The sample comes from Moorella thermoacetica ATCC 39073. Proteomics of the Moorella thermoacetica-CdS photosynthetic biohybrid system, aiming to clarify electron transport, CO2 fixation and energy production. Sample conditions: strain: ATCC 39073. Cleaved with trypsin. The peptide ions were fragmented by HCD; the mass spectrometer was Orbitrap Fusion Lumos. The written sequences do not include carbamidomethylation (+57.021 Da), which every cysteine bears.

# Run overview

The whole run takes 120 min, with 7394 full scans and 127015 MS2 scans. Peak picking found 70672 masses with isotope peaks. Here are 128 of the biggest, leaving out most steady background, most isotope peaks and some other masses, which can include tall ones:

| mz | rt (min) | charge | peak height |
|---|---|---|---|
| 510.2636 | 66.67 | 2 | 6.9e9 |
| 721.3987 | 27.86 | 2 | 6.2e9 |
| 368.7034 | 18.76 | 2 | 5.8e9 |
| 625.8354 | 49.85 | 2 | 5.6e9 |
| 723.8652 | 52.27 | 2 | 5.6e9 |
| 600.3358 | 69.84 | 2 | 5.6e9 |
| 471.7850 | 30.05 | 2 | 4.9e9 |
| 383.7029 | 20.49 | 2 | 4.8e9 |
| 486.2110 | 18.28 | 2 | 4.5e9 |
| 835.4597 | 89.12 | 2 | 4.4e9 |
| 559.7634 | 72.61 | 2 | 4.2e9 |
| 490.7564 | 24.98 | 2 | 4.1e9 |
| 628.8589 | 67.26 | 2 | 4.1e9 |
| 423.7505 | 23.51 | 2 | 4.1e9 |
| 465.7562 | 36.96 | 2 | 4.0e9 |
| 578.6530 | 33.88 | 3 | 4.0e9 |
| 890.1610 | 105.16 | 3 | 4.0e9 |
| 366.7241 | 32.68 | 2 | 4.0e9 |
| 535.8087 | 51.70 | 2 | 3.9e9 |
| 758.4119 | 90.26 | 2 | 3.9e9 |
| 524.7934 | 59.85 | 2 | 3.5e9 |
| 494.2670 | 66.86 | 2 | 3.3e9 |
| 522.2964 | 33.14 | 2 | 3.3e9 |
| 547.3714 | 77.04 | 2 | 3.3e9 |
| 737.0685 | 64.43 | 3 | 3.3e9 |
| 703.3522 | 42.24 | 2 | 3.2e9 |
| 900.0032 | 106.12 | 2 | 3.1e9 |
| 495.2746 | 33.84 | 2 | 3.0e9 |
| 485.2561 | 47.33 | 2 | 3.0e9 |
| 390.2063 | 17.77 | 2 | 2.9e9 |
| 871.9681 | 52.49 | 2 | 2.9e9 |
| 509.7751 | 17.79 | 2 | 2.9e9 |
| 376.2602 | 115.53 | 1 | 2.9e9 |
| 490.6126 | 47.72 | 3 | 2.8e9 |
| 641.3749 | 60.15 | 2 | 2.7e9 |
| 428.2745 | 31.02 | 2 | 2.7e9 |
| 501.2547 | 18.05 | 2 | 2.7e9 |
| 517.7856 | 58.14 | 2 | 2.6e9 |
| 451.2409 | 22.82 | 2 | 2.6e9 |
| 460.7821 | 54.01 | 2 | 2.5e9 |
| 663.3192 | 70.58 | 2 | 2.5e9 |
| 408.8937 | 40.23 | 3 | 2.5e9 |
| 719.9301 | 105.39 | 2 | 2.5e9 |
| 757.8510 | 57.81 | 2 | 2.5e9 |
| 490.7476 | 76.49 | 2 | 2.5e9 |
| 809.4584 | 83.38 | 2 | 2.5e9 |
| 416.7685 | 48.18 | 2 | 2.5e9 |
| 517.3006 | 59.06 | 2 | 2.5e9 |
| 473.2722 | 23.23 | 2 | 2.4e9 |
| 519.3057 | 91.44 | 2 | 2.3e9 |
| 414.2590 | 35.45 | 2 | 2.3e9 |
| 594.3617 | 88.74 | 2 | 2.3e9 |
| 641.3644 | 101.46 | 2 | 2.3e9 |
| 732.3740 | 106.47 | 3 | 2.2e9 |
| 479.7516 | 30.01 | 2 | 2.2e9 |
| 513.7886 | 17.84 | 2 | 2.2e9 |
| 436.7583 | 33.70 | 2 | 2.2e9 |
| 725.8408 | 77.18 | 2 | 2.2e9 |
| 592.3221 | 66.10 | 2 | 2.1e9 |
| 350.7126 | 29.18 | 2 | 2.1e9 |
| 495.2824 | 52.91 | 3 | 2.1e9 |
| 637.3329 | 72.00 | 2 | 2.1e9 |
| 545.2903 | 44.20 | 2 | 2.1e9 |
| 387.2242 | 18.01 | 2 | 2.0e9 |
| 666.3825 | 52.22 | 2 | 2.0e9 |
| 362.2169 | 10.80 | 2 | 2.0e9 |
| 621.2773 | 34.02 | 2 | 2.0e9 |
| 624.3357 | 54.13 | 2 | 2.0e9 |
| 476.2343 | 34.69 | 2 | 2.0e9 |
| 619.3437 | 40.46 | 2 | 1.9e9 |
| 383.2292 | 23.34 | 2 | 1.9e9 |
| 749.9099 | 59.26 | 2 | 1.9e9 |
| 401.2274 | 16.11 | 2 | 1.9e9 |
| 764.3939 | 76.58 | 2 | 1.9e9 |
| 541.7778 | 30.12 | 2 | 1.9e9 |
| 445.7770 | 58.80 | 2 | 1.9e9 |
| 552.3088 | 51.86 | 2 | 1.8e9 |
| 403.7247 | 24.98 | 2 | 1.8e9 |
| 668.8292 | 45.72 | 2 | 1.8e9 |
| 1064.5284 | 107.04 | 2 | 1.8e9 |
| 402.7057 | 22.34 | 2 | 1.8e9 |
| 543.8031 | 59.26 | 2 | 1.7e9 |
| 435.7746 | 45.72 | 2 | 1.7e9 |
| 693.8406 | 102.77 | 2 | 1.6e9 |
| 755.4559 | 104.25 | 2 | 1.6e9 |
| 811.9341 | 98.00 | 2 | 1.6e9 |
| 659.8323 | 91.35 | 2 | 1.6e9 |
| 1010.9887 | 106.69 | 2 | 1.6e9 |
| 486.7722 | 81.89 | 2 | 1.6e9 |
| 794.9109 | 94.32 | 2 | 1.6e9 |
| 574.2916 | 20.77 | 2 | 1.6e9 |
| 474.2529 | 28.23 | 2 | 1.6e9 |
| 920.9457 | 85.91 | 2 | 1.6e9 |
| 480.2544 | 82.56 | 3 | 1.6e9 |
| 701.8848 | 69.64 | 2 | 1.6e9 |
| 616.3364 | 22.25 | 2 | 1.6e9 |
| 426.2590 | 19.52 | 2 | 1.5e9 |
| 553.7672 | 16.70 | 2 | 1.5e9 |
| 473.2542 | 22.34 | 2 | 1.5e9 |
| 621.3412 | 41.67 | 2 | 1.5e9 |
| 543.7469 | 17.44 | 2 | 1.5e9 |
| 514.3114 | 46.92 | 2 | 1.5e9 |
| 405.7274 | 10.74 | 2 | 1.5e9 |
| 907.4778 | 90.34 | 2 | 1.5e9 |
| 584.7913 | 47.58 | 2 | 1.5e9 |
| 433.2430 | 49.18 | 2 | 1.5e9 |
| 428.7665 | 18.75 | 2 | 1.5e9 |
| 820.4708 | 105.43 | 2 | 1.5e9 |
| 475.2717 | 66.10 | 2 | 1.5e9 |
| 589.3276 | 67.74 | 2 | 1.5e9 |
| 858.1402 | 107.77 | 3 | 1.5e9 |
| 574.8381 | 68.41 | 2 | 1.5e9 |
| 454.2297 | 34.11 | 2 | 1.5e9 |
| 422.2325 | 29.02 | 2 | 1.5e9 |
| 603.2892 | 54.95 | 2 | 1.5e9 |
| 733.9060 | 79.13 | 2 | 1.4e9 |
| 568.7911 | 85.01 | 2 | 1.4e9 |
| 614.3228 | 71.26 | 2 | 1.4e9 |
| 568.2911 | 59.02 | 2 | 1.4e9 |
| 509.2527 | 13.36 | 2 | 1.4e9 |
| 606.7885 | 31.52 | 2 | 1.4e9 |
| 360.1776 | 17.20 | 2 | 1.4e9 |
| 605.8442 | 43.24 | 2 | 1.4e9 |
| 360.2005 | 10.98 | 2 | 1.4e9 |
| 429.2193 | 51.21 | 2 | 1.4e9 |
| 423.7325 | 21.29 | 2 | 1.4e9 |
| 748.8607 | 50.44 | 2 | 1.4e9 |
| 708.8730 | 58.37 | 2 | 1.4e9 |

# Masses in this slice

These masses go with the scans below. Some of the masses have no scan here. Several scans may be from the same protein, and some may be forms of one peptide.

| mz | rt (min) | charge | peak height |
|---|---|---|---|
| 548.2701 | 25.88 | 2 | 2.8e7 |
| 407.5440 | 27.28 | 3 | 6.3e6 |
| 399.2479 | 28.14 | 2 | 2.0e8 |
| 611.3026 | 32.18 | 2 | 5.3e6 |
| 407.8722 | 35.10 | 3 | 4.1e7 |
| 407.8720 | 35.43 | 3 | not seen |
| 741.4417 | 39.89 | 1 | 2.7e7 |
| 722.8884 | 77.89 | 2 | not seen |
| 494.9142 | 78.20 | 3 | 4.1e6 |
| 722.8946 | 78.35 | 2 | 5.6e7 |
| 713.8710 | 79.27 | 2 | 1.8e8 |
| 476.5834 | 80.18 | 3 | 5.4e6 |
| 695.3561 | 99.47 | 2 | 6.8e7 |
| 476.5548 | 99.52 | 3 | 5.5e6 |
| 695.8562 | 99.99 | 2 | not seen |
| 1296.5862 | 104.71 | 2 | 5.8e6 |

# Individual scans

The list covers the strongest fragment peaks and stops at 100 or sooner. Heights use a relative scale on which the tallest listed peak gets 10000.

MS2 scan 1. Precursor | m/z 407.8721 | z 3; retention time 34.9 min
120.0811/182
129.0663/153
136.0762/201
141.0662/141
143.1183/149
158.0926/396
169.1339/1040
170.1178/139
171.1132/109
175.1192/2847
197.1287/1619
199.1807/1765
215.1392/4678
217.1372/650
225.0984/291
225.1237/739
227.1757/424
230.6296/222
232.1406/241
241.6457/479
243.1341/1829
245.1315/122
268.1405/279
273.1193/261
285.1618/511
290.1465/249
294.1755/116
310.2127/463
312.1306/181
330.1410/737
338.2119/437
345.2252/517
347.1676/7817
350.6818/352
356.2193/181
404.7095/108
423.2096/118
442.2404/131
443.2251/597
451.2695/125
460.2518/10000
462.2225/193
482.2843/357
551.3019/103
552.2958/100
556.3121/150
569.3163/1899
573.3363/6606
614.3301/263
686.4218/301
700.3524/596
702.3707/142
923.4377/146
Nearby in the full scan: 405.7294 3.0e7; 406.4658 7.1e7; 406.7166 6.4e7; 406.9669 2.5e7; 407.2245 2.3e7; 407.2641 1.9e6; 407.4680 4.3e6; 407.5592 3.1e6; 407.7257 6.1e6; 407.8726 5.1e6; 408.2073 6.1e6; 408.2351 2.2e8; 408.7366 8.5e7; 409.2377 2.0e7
Ranking:
1. LGGAN(+0.98)GHYYLR [moderate, 80%]
From: Anaerobic dimethyl sulfoxide reductase, A subunit, DmsA/YnfE (Moth_1386, Q2RIP0), if the peptide is right
Peak labels: 136.08 imm(Y); 143.12 a2; 158.09 y1-NH3; 171.11 b2; 175.12 y1; 404.71 y6 2+; 451.27 y3; 462.22 y7 2+; 614.33 y4; 923.44 y7

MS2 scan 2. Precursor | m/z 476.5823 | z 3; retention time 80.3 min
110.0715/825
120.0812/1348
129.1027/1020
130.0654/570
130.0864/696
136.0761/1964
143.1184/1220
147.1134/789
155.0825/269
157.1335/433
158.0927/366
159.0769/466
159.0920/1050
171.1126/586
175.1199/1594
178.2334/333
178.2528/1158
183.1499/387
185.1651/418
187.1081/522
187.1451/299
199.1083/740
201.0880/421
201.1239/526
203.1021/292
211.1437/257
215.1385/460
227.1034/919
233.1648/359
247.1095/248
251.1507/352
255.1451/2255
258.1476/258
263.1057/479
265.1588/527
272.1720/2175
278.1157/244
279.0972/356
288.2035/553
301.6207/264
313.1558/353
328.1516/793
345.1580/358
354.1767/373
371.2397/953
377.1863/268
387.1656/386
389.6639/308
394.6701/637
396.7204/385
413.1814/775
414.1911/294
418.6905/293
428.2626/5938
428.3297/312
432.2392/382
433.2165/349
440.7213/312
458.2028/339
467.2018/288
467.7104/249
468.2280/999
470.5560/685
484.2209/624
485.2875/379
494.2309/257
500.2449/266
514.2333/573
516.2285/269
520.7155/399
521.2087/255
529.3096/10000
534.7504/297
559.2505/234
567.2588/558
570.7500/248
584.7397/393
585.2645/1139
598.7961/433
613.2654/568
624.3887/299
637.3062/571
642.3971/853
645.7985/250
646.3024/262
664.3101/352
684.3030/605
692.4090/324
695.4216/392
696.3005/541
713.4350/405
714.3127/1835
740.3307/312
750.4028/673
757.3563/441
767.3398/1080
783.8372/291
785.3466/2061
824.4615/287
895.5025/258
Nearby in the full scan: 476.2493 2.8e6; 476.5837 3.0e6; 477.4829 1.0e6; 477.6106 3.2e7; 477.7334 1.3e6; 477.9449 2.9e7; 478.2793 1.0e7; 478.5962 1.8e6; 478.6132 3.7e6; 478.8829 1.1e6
Ranking:
1. TPEWAEAITGVPR at M+1 [very high, 99%]
From: Anaerobic dimethyl sulfoxide reductase, A subunit, DmsA/YnfE (Moth_1386, Q2RIP0)
Peak labels: 158.09 y1-NH3; 159.08 TG internal; 159.09 imm(W); 171.11 a2; 175.12 y1; 187.15 IT-CO internal; 199.11 b2; 201.09 AE internal; 215.14 IT internal; 227.10 PE internal; 255.15 y2-NH3; 258.15 TGV internal; 265.16 y5 2+; 272.17 y2; 328.15 b3; 371.24 y3; 387.17 EWA internal; 413.18 PEW internal; 428.26 y4; 458.20 WAEA internal; 484.22 PEWA internal; 514.23 b4; 529.31 y5; 567.26 b5-H2O; 585.26 b5; 613.27 PEWAE internal; 624.39 y6-H2O; 642.40 y6; 684.30 PEWAEA internal; 695.42 y7-H2O; 696.30 b6-H2O; 713.44 y7; 714.31 b6; 757.36 a7; 767.34 b7-H2O; 785.35 b7; 824.46 y8-H2O; 895.50 y9-H2O

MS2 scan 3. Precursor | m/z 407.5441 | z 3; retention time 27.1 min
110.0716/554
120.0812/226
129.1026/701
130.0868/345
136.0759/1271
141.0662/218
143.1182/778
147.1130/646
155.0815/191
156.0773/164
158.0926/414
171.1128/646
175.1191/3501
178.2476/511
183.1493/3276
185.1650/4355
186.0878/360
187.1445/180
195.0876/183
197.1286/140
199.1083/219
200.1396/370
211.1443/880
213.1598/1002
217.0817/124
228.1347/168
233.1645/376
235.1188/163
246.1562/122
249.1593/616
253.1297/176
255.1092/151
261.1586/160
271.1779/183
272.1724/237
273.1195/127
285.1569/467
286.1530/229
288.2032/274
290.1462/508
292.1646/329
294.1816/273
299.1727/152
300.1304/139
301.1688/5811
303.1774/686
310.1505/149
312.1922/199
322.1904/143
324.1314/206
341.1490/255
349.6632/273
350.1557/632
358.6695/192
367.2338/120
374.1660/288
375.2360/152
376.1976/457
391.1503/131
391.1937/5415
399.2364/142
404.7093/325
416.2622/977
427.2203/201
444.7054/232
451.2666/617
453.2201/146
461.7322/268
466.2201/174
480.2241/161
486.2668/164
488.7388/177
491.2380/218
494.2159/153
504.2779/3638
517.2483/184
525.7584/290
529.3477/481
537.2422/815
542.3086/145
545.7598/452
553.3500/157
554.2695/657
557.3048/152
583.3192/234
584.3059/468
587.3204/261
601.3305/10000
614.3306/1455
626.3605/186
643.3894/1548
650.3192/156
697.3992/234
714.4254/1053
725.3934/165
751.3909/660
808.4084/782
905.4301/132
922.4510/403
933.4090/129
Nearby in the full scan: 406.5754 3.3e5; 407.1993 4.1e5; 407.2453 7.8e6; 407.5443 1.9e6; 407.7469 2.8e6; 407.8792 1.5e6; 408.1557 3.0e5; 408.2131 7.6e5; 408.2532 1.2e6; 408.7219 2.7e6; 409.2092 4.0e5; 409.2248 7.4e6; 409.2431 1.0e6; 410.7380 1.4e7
Ranking:
1. LGGANGHYYLR [very high, 99%]
From: Anaerobic dimethyl sulfoxide reductase, A subunit, DmsA/YnfE (Moth_1386, Q2RIP0)
Peak labels: 110.07 imm(H); 136.08 imm(Y); 143.12 a2; 158.09 y1-NH3; 171.11 b2; 175.12 y1; 186.09 GGA internal; 200.14 a3; 228.13 b3; 271.18 y2-NH3; 288.20 y2; 299.17 b4; 300.13 GGAN internal; 376.20 y5 2+; 404.71 y6 2+; 451.27 y3; 453.22 y7-NH3 2+; 461.73 y7 2+; 488.74 y8-NH3 2+; 517.25 y9-NH3 2+; 525.76 y9 2+; 545.76 y10-NH3 2+; 554.27 y10 2+; 614.33 y4; 751.39 y5; 808.41 y6; 905.43 y7-NH3; 922.45 y7

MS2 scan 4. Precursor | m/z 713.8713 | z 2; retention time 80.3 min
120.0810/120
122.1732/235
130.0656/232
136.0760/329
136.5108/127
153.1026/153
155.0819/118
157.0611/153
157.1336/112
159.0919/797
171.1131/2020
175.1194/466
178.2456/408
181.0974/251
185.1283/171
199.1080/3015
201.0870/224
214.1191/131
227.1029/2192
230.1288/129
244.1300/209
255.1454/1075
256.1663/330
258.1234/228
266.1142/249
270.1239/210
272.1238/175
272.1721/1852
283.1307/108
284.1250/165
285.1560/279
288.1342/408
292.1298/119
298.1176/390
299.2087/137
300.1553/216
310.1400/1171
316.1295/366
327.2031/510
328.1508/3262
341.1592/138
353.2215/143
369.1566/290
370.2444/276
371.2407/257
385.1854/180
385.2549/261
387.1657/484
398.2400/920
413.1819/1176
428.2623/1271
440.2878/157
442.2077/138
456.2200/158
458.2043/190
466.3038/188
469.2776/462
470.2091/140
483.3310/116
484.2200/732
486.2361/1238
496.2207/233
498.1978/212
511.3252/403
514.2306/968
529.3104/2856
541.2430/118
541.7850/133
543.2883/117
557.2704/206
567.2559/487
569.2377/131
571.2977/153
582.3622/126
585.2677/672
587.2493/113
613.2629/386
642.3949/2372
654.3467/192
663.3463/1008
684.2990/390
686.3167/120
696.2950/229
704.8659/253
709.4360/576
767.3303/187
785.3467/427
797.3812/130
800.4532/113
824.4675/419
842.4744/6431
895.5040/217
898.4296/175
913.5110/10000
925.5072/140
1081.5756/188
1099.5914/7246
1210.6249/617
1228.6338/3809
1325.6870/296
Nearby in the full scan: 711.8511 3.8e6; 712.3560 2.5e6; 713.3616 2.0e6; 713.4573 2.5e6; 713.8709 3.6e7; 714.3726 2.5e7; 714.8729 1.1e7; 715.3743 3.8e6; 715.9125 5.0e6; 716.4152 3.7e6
Ranking:
1. TPEWAEAITGVPR [very high, 99%]
From: Anaerobic dimethyl sulfoxide reductase, A subunit, DmsA/YnfE (Moth_1386, Q2RIP0)
Peak labels: 157.13 AI-CO internal; 159.09 imm(W); 171.11 a2; 175.12 y1; 181.10 b2-H2O; 185.13 AI internal; 199.11 b2; 201.09 AE internal; 227.10 PE internal; 230.13 WA-CO internal; 255.15 y2-NH3; 258.12 WA internal; 272.12 AEA internal; 272.17 y2; 288.13 EW-CO internal; 298.12 EW-H2O internal; 300.16 a3; 310.14 b3-H2O; 316.13 EW internal; 328.15 b3; 369.16 EWA-H2O internal; 371.24 y3; 387.17 EWA internal; 413.18 PEW internal; 428.26 y4; 458.20 WAEA internal; 484.22 PEWA internal; 486.24 a4; 496.22 b4-H2O; 514.23 b4; 529.31 y5; 541.79 y10-NH3 2+; 557.27 a5; 567.26 b5-H2O; 585.27 b5; 613.26 PEWAE internal; 642.39 y6; 654.35 y12-H2O 2+; 663.35 y12 2+; 684.30 PEWAEA internal; 696.30 b6-H2O; 704.87 precursor-H2O 2+; 767.33 b7-H2O; 785.35 b7; 824.47 y8-H2O; 842.47 y8; 895.50 y9-H2O; 898.43 b8; 913.51 y9; 1081.58 y10-H2O; 1099.59 y10; 1210.62 y11-H2O; 1228.63 y11; 1325.69 y12

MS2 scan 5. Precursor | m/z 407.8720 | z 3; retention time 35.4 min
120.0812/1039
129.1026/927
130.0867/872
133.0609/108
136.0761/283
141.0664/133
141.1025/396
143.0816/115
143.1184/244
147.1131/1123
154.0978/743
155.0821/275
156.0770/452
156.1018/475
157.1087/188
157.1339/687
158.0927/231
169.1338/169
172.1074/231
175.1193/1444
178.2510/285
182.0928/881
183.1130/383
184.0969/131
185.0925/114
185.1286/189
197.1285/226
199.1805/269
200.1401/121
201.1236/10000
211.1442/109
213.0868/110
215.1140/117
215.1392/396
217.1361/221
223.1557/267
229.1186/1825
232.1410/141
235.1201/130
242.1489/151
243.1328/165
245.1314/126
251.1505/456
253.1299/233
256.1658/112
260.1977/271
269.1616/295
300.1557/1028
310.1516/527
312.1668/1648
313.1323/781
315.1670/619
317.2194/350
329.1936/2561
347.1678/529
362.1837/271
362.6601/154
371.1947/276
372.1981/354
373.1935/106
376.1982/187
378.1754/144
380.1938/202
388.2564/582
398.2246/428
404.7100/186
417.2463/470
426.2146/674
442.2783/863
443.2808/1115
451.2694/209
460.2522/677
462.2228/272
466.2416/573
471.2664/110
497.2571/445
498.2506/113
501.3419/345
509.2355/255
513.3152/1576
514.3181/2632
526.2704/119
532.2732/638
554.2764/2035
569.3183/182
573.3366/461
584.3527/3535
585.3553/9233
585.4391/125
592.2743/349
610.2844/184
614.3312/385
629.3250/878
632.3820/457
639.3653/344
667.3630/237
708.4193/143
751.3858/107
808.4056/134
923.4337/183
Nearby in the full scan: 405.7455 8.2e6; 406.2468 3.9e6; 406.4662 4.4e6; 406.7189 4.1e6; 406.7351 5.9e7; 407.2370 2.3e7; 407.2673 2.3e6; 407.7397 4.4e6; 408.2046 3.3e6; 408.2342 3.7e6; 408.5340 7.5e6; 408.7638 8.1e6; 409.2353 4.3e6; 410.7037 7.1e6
Compared with scan 3, this peptide measures about 0.98 Da heavier. The peaks in common include that scan's y1, y3, y4, y5, y5 2+, y6 and y6 2+. Shifted by that mass, divided by the ion's charge: scan 3's y7 to 923.43, y7 2+ to 462.22.
Ranking:
1. LGGAN(+0.98)GHYYLR [low, 50%]
From: Anaerobic dimethyl sulfoxide reductase, A subunit, DmsA/YnfE (Moth_1386, Q2RIP0), if the peptide is right
Peak labels: 136.08 imm(Y); 143.12 a2; 157.11 y1-H2O; 158.09 y1-NH3; 175.12 y1; 200.14 a3; 376.20 y5 2+; 404.71 y6 2+; 451.27 y3; 462.22 y7 2+; 614.33 y4; 751.39 y5; 808.41 y6; 923.43 y7

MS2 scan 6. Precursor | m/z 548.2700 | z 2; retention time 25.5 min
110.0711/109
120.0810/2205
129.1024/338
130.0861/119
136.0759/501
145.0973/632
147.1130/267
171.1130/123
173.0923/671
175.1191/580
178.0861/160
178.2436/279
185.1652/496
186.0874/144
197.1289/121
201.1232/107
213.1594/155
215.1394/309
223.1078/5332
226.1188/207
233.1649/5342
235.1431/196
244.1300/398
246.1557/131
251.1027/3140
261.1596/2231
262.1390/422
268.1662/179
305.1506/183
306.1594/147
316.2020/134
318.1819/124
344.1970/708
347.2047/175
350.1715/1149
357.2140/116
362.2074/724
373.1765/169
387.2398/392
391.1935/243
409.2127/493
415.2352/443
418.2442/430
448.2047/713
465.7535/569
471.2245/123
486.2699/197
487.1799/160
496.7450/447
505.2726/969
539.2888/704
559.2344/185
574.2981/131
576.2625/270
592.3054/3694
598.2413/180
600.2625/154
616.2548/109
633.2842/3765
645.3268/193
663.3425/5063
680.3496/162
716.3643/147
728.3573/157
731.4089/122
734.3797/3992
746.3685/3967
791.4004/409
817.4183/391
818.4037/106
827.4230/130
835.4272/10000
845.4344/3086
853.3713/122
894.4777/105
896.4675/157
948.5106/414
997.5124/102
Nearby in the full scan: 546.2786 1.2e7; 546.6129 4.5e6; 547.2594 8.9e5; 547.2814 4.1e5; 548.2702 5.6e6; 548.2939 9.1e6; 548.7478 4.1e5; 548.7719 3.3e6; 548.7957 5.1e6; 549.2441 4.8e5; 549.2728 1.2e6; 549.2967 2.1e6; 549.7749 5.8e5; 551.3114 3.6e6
Ranking:
1. SYVLGQGEDK [very high, 99%]
From: Anaerobic dimethyl sulfoxide reductase, A subunit, DmsA/YnfE (Moth_1386, Q2RIP0)
Peak labels: 129.10 y1-H2O; 130.09 y1-NH3; 136.08 imm(Y); 147.11 y1; 223.11 a2; 244.13 y2-H2O; 251.10 b2; 262.14 y2; 350.17 b3; 448.20 y4; 559.23 y5-NH3; 576.26 y5; 616.25 y6-NH3; 633.28 y6; 728.36 y7-H2O; 746.37 y7; 827.42 y8-H2O; 845.43 y8

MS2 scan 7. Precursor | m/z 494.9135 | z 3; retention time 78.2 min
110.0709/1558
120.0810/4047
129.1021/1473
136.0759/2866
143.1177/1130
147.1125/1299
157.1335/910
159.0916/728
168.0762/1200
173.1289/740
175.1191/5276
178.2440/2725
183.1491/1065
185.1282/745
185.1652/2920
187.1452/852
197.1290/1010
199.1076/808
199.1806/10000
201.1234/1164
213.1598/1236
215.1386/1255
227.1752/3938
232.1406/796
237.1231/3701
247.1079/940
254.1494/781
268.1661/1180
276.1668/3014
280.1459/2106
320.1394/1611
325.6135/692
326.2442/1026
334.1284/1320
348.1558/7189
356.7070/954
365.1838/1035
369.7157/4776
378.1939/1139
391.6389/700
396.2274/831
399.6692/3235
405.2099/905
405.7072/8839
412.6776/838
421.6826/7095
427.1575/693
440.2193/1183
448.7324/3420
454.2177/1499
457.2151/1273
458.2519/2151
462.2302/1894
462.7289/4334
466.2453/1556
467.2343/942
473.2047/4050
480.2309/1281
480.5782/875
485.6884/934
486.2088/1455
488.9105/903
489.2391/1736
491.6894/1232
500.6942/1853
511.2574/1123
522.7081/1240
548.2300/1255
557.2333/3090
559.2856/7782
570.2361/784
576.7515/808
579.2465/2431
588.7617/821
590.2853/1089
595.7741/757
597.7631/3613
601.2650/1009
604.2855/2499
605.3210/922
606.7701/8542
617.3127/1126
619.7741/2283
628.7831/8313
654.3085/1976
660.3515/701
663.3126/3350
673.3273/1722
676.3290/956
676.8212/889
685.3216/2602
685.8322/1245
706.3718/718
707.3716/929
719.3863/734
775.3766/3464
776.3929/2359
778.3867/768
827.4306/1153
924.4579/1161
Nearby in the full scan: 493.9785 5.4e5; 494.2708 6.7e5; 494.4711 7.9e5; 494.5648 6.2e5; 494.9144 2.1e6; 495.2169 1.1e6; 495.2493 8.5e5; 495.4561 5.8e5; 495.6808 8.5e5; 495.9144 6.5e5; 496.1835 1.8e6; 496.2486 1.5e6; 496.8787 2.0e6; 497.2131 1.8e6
Ranking:
1. LIVLFADNPGETR with a calcium ion in place of two protons (+37.947 Da); the site is not settled [high, 90%]
From: Anaerobic dimethyl sulfoxide reductase, A subunit, DmsA/YnfE (Moth_1386, Q2RIP0)
Peak labels: 120.08 imm(F); 175.12 y1; 199.18 a2; 227.18 b2; 276.17 y2; 280.15 y5 2+; 326.24 b3; 405.21 y3; 462.23 y4; 488.91 precursor-H2O 3+; 489.24 precursor-NH3 3+; 522.71 y9 2+; 559.29 y5; 579.25 y10 2+; 619.77 y11-H2O 2+; 628.78 y11 2+; 673.33 y6; 685.32 y12 2+; 924.46 b8

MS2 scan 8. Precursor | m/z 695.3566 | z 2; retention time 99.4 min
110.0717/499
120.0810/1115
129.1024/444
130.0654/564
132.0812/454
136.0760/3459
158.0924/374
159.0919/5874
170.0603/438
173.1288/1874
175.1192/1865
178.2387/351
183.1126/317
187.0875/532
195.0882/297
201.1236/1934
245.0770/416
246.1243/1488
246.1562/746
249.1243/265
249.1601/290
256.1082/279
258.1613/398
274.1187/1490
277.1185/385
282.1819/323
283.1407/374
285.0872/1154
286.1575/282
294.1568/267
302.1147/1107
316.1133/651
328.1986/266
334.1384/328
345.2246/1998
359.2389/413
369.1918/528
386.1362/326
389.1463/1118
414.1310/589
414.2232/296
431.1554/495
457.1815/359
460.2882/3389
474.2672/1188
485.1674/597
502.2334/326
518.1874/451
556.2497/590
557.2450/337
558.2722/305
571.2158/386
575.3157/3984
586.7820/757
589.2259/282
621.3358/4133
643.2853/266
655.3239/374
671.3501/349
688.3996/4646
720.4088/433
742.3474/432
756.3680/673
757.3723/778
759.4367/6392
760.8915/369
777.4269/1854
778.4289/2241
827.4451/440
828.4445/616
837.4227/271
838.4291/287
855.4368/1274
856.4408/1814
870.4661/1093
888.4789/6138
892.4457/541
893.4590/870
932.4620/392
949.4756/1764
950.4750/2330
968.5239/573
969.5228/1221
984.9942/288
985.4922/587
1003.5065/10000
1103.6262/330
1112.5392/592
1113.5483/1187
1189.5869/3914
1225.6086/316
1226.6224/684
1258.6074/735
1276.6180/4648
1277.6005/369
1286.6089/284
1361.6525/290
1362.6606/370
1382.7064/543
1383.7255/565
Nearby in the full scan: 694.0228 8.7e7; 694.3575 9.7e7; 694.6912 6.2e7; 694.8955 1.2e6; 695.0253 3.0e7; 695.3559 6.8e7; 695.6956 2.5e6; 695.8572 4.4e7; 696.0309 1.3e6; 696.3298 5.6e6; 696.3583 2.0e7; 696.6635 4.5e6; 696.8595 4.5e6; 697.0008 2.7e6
Ranking:
1. ISWDEALDTIAR [very high, 99%]
From: Anaerobic dimethyl sulfoxide reductase, A subunit, DmsA/YnfE (Moth_1386, Q2RIP0)
Peak labels: 158.09 y1-NH3; 159.09 imm(W); 173.13 a2; 175.12 y1; 183.11 b2-H2O; 201.12 b2; 245.08 DE internal; 246.12 SW-CO internal; 246.16 y2; 256.11 SW-H2O internal; 274.12 SW internal; 302.11 WD internal; 316.11 DEA internal; 359.24 y3; 369.19 b3-H2O; 389.15 SWD internal; 431.16 WDE internal; 460.29 y4; 502.23 b4; 518.19 SWDE internal; 575.32 y5; 586.78 y10-NH3 2+; 688.40 y6; 759.44 y7; 870.47 y8-H2O; 888.48 y8; 985.49 y9-H2O; 1003.51 y9; 1189.59 y10; 1258.61 y11-H2O; 1276.62 y11
Further peaks fit a co-eluting peptide: LSVFDHGVLYGDGVFEGIR (3+), giving 345.22 y3; 474.27 y4; 621.34 y5; 720.41 y6; 756.37 b7; 777.43 y7; 855.44 b8; 949.48 y9; 968.52 b9; 1112.54 y10

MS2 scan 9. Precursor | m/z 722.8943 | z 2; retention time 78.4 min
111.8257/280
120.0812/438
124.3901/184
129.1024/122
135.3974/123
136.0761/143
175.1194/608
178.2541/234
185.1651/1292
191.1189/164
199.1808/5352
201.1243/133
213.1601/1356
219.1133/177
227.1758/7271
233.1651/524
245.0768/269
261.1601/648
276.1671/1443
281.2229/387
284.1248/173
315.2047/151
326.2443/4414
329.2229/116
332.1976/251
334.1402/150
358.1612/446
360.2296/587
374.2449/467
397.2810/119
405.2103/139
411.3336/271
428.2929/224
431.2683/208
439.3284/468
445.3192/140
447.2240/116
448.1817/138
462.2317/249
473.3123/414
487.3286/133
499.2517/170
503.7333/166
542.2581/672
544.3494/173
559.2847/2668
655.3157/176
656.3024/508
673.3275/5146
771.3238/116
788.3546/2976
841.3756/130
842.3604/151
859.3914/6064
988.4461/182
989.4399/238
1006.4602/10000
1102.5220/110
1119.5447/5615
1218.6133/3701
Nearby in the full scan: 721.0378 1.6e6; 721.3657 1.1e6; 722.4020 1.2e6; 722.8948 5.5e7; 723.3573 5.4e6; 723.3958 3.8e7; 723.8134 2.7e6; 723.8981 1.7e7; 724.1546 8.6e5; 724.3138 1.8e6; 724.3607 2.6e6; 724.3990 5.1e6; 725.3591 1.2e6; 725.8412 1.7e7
Relative to scan 7, this peptide measures about 37.94 Da lighter. Recurring here: scan 7's b2, b3, y1, y2, y3, y4, y5 and y6. Moved by the same mass, divided by the ion's charge: scan 7's y9 2+ to 503.73.
Ranking:
1. LIVLFADNPGETR [very high, 99%]
From: Anaerobic dimethyl sulfoxide reductase, A subunit, DmsA/YnfE (Moth_1386, Q2RIP0)
Peak labels: 120.08 imm(F); 175.12 y1; 185.17 IV-CO internal; 191.12 FA-CO internal; 199.18 a2; 213.16 IV internal; 219.11 FA internal; 227.18 b2; 233.17 LF-CO internal; 261.16 LF internal; 276.17 y2; 284.12 PGE internal; 326.24 b3; 332.20 LFA internal; 334.14 FAD internal; 360.23 VLF internal; 405.21 y3; 411.33 a4; 431.27 VLFA internal; 439.33 b4; 447.22 LFAD internal; 448.18 FADN internal; 462.23 y4; 473.31 IVLF internal; 503.73 y9 2+; 542.26 y5-NH3; 559.28 y5; 655.32 y6-H2O; 656.30 y6-NH3; 673.33 y6; 771.32 y7-NH3; 788.35 y7; 841.38 y8-H2O; 842.36 y8-NH3; 859.39 y8; 988.45 y9-H2O; 989.44 y9-NH3; 1006.46 y9; 1102.52 y10-NH3; 1119.54 y10; 1218.61 y11

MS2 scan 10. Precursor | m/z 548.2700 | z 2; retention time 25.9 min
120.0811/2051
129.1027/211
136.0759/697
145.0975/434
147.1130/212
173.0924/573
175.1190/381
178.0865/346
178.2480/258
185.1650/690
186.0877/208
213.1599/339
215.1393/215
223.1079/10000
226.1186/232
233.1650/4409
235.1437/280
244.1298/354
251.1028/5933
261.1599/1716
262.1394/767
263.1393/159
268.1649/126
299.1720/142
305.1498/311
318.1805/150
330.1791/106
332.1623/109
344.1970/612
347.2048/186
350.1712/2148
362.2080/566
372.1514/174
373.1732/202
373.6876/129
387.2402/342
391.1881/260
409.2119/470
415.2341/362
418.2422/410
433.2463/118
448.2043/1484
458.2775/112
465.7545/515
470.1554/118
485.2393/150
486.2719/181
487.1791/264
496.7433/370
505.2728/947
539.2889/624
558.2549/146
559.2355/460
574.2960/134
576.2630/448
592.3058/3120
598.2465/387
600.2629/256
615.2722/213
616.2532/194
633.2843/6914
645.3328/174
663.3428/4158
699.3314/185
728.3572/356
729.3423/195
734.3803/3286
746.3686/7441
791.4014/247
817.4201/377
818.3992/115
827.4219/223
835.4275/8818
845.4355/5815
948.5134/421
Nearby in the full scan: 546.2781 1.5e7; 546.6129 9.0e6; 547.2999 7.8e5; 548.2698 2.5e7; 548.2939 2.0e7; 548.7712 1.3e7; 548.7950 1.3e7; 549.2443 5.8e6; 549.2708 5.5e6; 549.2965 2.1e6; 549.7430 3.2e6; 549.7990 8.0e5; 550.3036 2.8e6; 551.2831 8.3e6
Same precursor as scan 6 and at about the same time. Recurring here: that scan's b3, y1, y2, y4, y5, y6, y7 and y8.
Ranking:
1. SYVLGQGEDK [very high, 99%]
From: Anaerobic dimethyl sulfoxide reductase, A subunit, DmsA/YnfE (Moth_1386, Q2RIP0)
Peak labels: 129.10 y1-H2O; 136.08 imm(Y); 147.11 y1; 185.17 VL-CO internal; 186.09 GQ internal; 213.16 VL internal; 223.11 a2; 235.14 YV-CO internal; 244.13 y2-H2O; 251.10 b2; 262.14 y2; 263.14 YV internal; 299.17 LGQ internal; 332.16 b3-H2O; 350.17 b3; 372.15 GQGE internal; 373.17 y3-H2O; 373.69 y7 2+; 433.25 YVLG internal; 448.20 y4; 558.25 y5-H2O; 559.24 y5-NH3; 576.26 y5; 615.27 y6-H2O; 616.25 y6-NH3; 633.28 y6; 728.36 y7-H2O; 729.34 y7-NH3; 746.37 y7; 827.42 y8-H2O; 845.44 y8

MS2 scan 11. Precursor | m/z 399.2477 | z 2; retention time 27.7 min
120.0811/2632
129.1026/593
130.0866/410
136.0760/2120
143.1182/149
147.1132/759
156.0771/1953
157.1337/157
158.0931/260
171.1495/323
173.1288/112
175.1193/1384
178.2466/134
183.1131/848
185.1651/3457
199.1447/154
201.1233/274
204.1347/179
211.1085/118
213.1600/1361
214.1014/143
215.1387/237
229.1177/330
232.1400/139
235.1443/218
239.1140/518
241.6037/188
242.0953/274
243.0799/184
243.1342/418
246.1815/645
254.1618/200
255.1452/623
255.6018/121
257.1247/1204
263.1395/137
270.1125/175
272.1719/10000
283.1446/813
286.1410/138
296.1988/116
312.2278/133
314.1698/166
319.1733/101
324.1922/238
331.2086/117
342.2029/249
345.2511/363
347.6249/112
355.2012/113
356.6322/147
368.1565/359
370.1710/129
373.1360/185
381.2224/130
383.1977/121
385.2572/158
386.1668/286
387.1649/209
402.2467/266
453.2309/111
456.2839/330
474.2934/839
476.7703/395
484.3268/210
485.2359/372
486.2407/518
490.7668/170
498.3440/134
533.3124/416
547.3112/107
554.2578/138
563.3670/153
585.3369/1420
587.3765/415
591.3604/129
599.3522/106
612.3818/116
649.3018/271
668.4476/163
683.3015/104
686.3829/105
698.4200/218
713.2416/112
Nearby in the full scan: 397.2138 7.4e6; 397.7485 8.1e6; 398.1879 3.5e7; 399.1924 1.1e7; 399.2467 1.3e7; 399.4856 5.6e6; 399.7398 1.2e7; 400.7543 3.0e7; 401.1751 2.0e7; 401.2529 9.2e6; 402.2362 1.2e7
Ranking:
1. VIVVDPR [low, 55%]
From: Anaerobic dimethyl sulfoxide reductase, A subunit, DmsA/YnfE (Moth_1386, Q2RIP0), if the peptide is right
Peak labels: 158.09 y1-NH3; 171.15 VV-CO internal; 175.12 y1; 185.17 a2; 199.14 VV internal; 213.16 b2; 254.16 y2-H2O; 255.15 y2-NH3; 272.17 y2; 312.23 b3; 314.17 VVD internal; 370.17 y3-NH3; 585.34 y5; 698.42 y6

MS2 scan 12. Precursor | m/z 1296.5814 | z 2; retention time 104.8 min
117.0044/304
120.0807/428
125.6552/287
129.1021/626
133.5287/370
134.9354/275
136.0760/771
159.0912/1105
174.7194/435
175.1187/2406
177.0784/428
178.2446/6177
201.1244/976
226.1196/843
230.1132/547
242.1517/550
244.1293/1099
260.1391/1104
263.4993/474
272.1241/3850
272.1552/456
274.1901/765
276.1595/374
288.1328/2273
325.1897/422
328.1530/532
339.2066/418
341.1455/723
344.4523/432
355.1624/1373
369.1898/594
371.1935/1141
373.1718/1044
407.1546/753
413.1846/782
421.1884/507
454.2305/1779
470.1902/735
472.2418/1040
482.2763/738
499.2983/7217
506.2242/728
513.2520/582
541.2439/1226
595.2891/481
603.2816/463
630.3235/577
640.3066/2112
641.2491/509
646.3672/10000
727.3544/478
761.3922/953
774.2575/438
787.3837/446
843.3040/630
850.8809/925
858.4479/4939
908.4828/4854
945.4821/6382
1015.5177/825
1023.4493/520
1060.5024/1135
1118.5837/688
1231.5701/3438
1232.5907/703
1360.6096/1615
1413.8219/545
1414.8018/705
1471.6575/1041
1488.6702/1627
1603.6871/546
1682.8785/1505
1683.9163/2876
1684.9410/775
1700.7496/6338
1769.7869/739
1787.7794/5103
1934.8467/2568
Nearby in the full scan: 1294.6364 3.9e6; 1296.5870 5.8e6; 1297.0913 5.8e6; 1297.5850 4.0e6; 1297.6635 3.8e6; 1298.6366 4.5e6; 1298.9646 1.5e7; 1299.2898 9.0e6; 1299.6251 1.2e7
Ranking:
1. DGVVTWFSPDQEGNDSPDFPQVR [very high, 99%]
From: Anaerobic dimethyl sulfoxide reductase, A subunit, DmsA/YnfE (Moth_1386, Q2RIP0)
Peak labels: 120.08 imm(F); 159.09 imm(W); 175.12 y1; 201.12 VT internal; 226.12 PQ internal; 244.13 a3; 260.14 TW-CO internal; 272.12 b3; 274.19 y2; 288.13 TW internal; 341.15 PDQ internal; 371.19 b4; 421.19 WFS internal; 454.23 b5-H2O; 470.19 PDQE internal; 472.24 b5; 482.28 y4-NH3; 499.30 y4; 640.31 b6-H2O; 641.25 PDQEGN internal; 646.37 y5; 761.39 y6; 787.38 b7-H2O; 850.88 y15 2+; 858.45 y7; 945.48 y8; 1060.50 y9; 1231.57 y11; 1360.61 y12; 1471.66 y13-NH3; 1488.67 y13; 1603.69 y14; 1700.75 y15; 1769.79 y16-H2O; 1787.78 y16; 1934.85 y17

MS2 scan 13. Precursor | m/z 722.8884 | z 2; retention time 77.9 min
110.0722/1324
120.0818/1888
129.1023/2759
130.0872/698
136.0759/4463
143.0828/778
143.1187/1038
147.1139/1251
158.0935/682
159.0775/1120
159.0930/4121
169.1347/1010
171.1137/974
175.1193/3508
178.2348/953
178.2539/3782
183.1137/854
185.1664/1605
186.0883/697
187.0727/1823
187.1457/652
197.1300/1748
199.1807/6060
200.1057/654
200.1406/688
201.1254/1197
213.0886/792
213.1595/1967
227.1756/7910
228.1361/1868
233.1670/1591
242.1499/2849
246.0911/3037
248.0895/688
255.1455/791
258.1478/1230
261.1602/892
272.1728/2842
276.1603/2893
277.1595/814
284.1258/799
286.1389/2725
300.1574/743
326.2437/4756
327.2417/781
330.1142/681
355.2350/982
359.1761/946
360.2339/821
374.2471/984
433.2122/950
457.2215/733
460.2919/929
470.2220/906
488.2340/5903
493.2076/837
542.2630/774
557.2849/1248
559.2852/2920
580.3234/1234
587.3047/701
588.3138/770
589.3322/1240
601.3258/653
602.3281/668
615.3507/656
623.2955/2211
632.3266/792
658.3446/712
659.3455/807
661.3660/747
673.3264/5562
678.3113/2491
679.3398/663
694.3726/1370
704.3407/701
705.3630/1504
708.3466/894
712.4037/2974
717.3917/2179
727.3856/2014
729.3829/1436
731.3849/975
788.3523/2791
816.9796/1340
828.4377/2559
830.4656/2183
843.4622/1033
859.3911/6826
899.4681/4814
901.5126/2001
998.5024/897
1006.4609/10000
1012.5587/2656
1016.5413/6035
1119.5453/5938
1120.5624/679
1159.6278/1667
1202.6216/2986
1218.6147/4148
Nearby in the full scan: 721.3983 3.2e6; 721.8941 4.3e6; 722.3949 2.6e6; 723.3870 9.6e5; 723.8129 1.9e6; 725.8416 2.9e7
Same precursor as scan 9. The peaks in common include scan 9's y1, y5, y6, y7, y8, y9, y10 and y11.
Ranking:
1. LIVLFADNPGETR [high, 90%]
From: Anaerobic dimethyl sulfoxide reductase, A subunit, DmsA/YnfE (Moth_1386, Q2RIP0)
Peak labels: 120.08 imm(F); 158.09 y1-NH3; 175.12 y1; 199.18 a2; 227.18 b2; 284.13 PGE internal; 326.24 b3; 542.26 y5-NH3; 559.29 y5; 673.33 y6; 788.35 y7; 859.39 y8; 1006.46 y9; 1119.55 y10; 1218.61 y11
Further peaks fit a co-eluting peptide: MNLQLIAAVPDEK (2+), giving 147.11 y1; 246.09 b2; 359.18 b3; 488.23 y4; 587.30 y5; 658.34 y6; 729.38 y7

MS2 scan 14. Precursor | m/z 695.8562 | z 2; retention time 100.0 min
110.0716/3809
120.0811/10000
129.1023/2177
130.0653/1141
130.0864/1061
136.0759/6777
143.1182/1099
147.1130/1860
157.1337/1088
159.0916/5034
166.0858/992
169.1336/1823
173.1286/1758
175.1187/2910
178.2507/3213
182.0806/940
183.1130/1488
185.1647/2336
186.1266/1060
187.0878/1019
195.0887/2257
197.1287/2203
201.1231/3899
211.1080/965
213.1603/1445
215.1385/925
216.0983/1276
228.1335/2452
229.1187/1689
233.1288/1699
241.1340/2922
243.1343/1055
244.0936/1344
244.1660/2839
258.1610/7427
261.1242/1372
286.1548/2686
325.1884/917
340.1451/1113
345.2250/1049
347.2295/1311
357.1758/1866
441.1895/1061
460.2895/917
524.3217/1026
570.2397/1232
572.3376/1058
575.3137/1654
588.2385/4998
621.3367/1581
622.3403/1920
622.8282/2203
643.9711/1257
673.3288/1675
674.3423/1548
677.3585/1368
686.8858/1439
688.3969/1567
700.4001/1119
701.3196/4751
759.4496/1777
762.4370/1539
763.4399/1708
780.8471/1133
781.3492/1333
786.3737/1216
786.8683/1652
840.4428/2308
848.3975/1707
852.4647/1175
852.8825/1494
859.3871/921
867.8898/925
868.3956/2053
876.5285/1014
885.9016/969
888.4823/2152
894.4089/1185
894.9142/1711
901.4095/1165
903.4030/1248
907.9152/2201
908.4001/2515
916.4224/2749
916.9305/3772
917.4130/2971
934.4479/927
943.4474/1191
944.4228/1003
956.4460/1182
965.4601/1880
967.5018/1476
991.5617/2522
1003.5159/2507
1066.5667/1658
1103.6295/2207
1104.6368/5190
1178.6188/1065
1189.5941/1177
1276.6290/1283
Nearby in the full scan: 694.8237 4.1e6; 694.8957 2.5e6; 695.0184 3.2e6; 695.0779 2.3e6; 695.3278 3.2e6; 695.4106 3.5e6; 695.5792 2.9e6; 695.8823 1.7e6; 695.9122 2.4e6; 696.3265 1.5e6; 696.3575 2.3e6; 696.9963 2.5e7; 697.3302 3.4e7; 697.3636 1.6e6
Ranking:
1. ISWDEALDTIAR at M+1 [high, 90%]
From: Anaerobic dimethyl sulfoxide reductase, A subunit, DmsA/YnfE (Moth_1386, Q2RIP0)
Peak labels: 159.09 imm(W); 173.13 a2; 175.12 y1; 183.11 b2-H2O; 201.12 b2; 460.29 y4; 575.31 y5; 688.40 y6; 759.45 y7; 888.48 y8; 1003.52 y9; 1189.59 y10; 1276.63 y11

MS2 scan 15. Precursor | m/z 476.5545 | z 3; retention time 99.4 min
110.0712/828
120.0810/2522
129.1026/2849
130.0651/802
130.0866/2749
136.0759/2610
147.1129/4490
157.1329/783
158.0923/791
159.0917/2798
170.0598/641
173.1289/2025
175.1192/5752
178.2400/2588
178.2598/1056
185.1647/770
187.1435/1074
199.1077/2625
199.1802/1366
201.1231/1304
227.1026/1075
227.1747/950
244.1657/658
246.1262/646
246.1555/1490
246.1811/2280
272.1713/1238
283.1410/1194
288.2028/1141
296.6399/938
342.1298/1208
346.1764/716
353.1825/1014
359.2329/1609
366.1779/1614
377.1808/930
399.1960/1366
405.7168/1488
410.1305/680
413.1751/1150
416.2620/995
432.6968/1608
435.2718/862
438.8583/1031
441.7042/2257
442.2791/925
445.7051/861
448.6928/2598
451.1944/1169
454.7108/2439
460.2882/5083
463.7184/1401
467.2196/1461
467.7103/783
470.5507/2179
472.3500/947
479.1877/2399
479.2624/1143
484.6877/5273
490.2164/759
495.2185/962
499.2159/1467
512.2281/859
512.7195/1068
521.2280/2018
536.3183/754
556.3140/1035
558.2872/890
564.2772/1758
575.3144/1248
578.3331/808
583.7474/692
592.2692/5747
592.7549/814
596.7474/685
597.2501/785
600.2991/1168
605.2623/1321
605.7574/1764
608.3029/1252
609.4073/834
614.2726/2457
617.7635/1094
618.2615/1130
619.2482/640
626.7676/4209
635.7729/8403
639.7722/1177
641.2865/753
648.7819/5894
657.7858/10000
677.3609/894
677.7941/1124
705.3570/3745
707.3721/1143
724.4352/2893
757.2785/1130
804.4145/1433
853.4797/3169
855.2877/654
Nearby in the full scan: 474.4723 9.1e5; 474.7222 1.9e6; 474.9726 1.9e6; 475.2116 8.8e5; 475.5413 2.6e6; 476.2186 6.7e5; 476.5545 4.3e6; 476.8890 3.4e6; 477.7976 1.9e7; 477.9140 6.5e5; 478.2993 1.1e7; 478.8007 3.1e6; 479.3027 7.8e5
Against scan 8, the neutral mass is about 37.94 Da heavier. The peaks in common include scan 8's b2, y1, y2, y4 and y5.
Ranking:
1. ISWDEALDTIAR plus a calcium ion in place of two protons (+37.947 Da), site not determined [high, 90%]
From: Anaerobic dimethyl sulfoxide reductase, A subunit, DmsA/YnfE (Moth_1386, Q2RIP0)
Peak labels: 158.09 y1-NH3; 159.09 imm(W); 173.13 a2; 175.12 y1; 201.12 b2; 246.16 y2; 438.86 y11 3+; 442.28 y4-H2O; 454.71 y8-H2O 2+; 460.29 y4; 463.72 y8 2+; 470.55 precursor-H2O 3+; 512.23 y9-H2O 2+; 512.72 y9-NH3 2+; 521.23 y9 2+; 558.29 y5-NH3; 575.31 y5; 605.26 y10-H2O 2+; 605.76 y10-NH3 2+; 614.27 y10 2+; 648.78 y11-H2O 2+; 657.79 y11 2+

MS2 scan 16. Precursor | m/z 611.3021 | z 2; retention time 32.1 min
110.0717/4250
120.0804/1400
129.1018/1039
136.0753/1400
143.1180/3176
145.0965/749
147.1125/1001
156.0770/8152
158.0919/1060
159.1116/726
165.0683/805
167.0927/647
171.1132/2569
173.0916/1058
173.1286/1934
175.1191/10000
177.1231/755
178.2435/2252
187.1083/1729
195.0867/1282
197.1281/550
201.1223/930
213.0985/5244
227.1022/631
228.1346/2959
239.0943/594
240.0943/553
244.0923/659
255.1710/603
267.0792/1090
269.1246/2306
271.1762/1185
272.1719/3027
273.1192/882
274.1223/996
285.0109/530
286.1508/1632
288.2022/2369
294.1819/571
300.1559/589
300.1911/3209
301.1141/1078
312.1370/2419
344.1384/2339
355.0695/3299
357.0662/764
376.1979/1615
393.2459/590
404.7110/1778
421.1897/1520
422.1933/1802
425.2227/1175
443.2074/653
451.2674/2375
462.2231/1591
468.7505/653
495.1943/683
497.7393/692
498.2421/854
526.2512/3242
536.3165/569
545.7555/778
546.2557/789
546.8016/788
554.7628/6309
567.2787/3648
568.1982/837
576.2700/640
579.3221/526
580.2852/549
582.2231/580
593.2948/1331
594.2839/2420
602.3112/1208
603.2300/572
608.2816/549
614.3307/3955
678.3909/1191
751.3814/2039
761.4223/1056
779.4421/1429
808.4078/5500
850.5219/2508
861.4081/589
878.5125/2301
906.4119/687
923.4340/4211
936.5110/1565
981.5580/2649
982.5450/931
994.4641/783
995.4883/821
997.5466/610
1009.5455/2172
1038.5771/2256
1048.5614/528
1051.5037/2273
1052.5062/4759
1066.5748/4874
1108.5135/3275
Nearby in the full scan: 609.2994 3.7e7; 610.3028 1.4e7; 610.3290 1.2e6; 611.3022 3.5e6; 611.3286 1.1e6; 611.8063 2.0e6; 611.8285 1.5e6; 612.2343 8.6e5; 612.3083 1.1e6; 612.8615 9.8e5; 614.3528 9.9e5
Compared with scan 3, the neutral mass is about 0.98 Da heavier. Recurring here: scan 3's y1, y2, y3, y4, y5, y5 2+, y6 and y6 2+. Moved by the same mass, divided by the ion's charge: scan 3's y7 to 923.43, y7 2+ to 462.22, y9 2+ to 526.25, y10 2+ to 554.76.
Ranking:
1. LGGAN(+0.98)GHYYLR [very high, 99%]
From: Anaerobic dimethyl sulfoxide reductase, A subunit, DmsA/YnfE (Moth_1386, Q2RIP0)
Peak labels: 110.07 imm(H); 136.08 imm(Y); 143.12 a2; 158.09 y1-NH3; 171.11 b2; 175.12 y1; 228.13 b3; 244.09 GAN(+0.98) internal; 271.18 y2-NH3; 288.20 y2; 301.11 GGAN(+0.98) internal; 376.20 y5 2+; 404.71 y6 2+; 451.27 y3; 462.22 y7 2+; 497.74 y8 2+; 498.24 y8 2+ 13C; 526.25 y9 2+; 546.26 y10-NH3 2+; 554.76 y10 2+; 580.29 a7; 608.28 b7; 614.33 y4; 751.38 y5; 808.41 y6; 906.41 y7-NH3; 923.43 y7; 994.46 y8; 1051.50 y9; 1108.51 y10

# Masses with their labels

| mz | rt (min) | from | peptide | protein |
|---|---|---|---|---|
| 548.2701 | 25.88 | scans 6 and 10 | SYVLGQGEDK | Anaerobic dimethyl sulfoxide reductase, A subunit, DmsA/YnfE (Q2RIP0) |
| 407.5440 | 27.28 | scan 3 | LGGANGHYYLR | Anaerobic dimethyl sulfoxide reductase, A subunit, DmsA/YnfE (Q2RIP0) |
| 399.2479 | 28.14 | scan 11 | VIVVDPR (uncertain) | Anaerobic dimethyl sulfoxide reductase, A subunit, DmsA/YnfE (Q2RIP0), if the peptide is right |
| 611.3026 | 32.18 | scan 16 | LGGAN(+0.98)GHYYLR | Anaerobic dimethyl sulfoxide reductase, A subunit, DmsA/YnfE (Q2RIP0) |
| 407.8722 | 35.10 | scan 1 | LGGAN(+0.98)GHYYLR (uncertain) | Anaerobic dimethyl sulfoxide reductase, A subunit, DmsA/YnfE (Q2RIP0), if the peptide is right |
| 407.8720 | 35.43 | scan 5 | LGGAN(+0.98)GHYYLR (uncertain) | Anaerobic dimethyl sulfoxide reductase, A subunit, DmsA/YnfE (Q2RIP0), if the peptide is right |
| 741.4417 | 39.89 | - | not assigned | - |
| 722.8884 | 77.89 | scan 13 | LIVLFADNPGETR | Anaerobic dimethyl sulfoxide reductase, A subunit, DmsA/YnfE (Q2RIP0) |
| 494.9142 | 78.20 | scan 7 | LIVLFADNPGETR plus a calcium ion in place of two protons (+37.947 Da), site not determined | Anaerobic dimethyl sulfoxide reductase, A subunit, DmsA/YnfE (Q2RIP0) |
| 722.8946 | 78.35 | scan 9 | LIVLFADNPGETR | Anaerobic dimethyl sulfoxide reductase, A subunit, DmsA/YnfE (Q2RIP0) |
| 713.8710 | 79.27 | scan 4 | TPEWAEAITGVPR | Anaerobic dimethyl sulfoxide reductase, A subunit, DmsA/YnfE (Q2RIP0) |
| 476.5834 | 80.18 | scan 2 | TPEWAEAITGVPR at M+1 | Anaerobic dimethyl sulfoxide reductase, A subunit, DmsA/YnfE (Q2RIP0) |
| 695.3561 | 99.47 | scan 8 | ISWDEALDTIAR | Anaerobic dimethyl sulfoxide reductase, A subunit, DmsA/YnfE (Q2RIP0) |
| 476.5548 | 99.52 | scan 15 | ISWDEALDTIAR with a calcium ion in place of two protons (+37.947 Da) (unlocalised) | Anaerobic dimethyl sulfoxide reductase, A subunit, DmsA/YnfE (Q2RIP0) |
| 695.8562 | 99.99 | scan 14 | ISWDEALDTIAR at M+1 | Anaerobic dimethyl sulfoxide reductase, A subunit, DmsA/YnfE (Q2RIP0) |
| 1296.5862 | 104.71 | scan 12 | DGVVTWFSPDQEGNDSPDFPQVR | Anaerobic dimethyl sulfoxide reductase, A subunit, DmsA/YnfE (Q2RIP0) |

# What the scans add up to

- Scans 2, 3, 4, 6, 7, 8, 9, 10, 12, 13, 14, 15 and 16: 6 peptides of Anaerobic dimethyl sulfoxide reductase, A subunit, DmsA/YnfE (Moth_1386, Q2RIP0). These scans cover residues 76-98, 134-145, 230-253, 334-343 and 347-359 of its 799 residues. Scans 1, 5 and 11 may belong here too.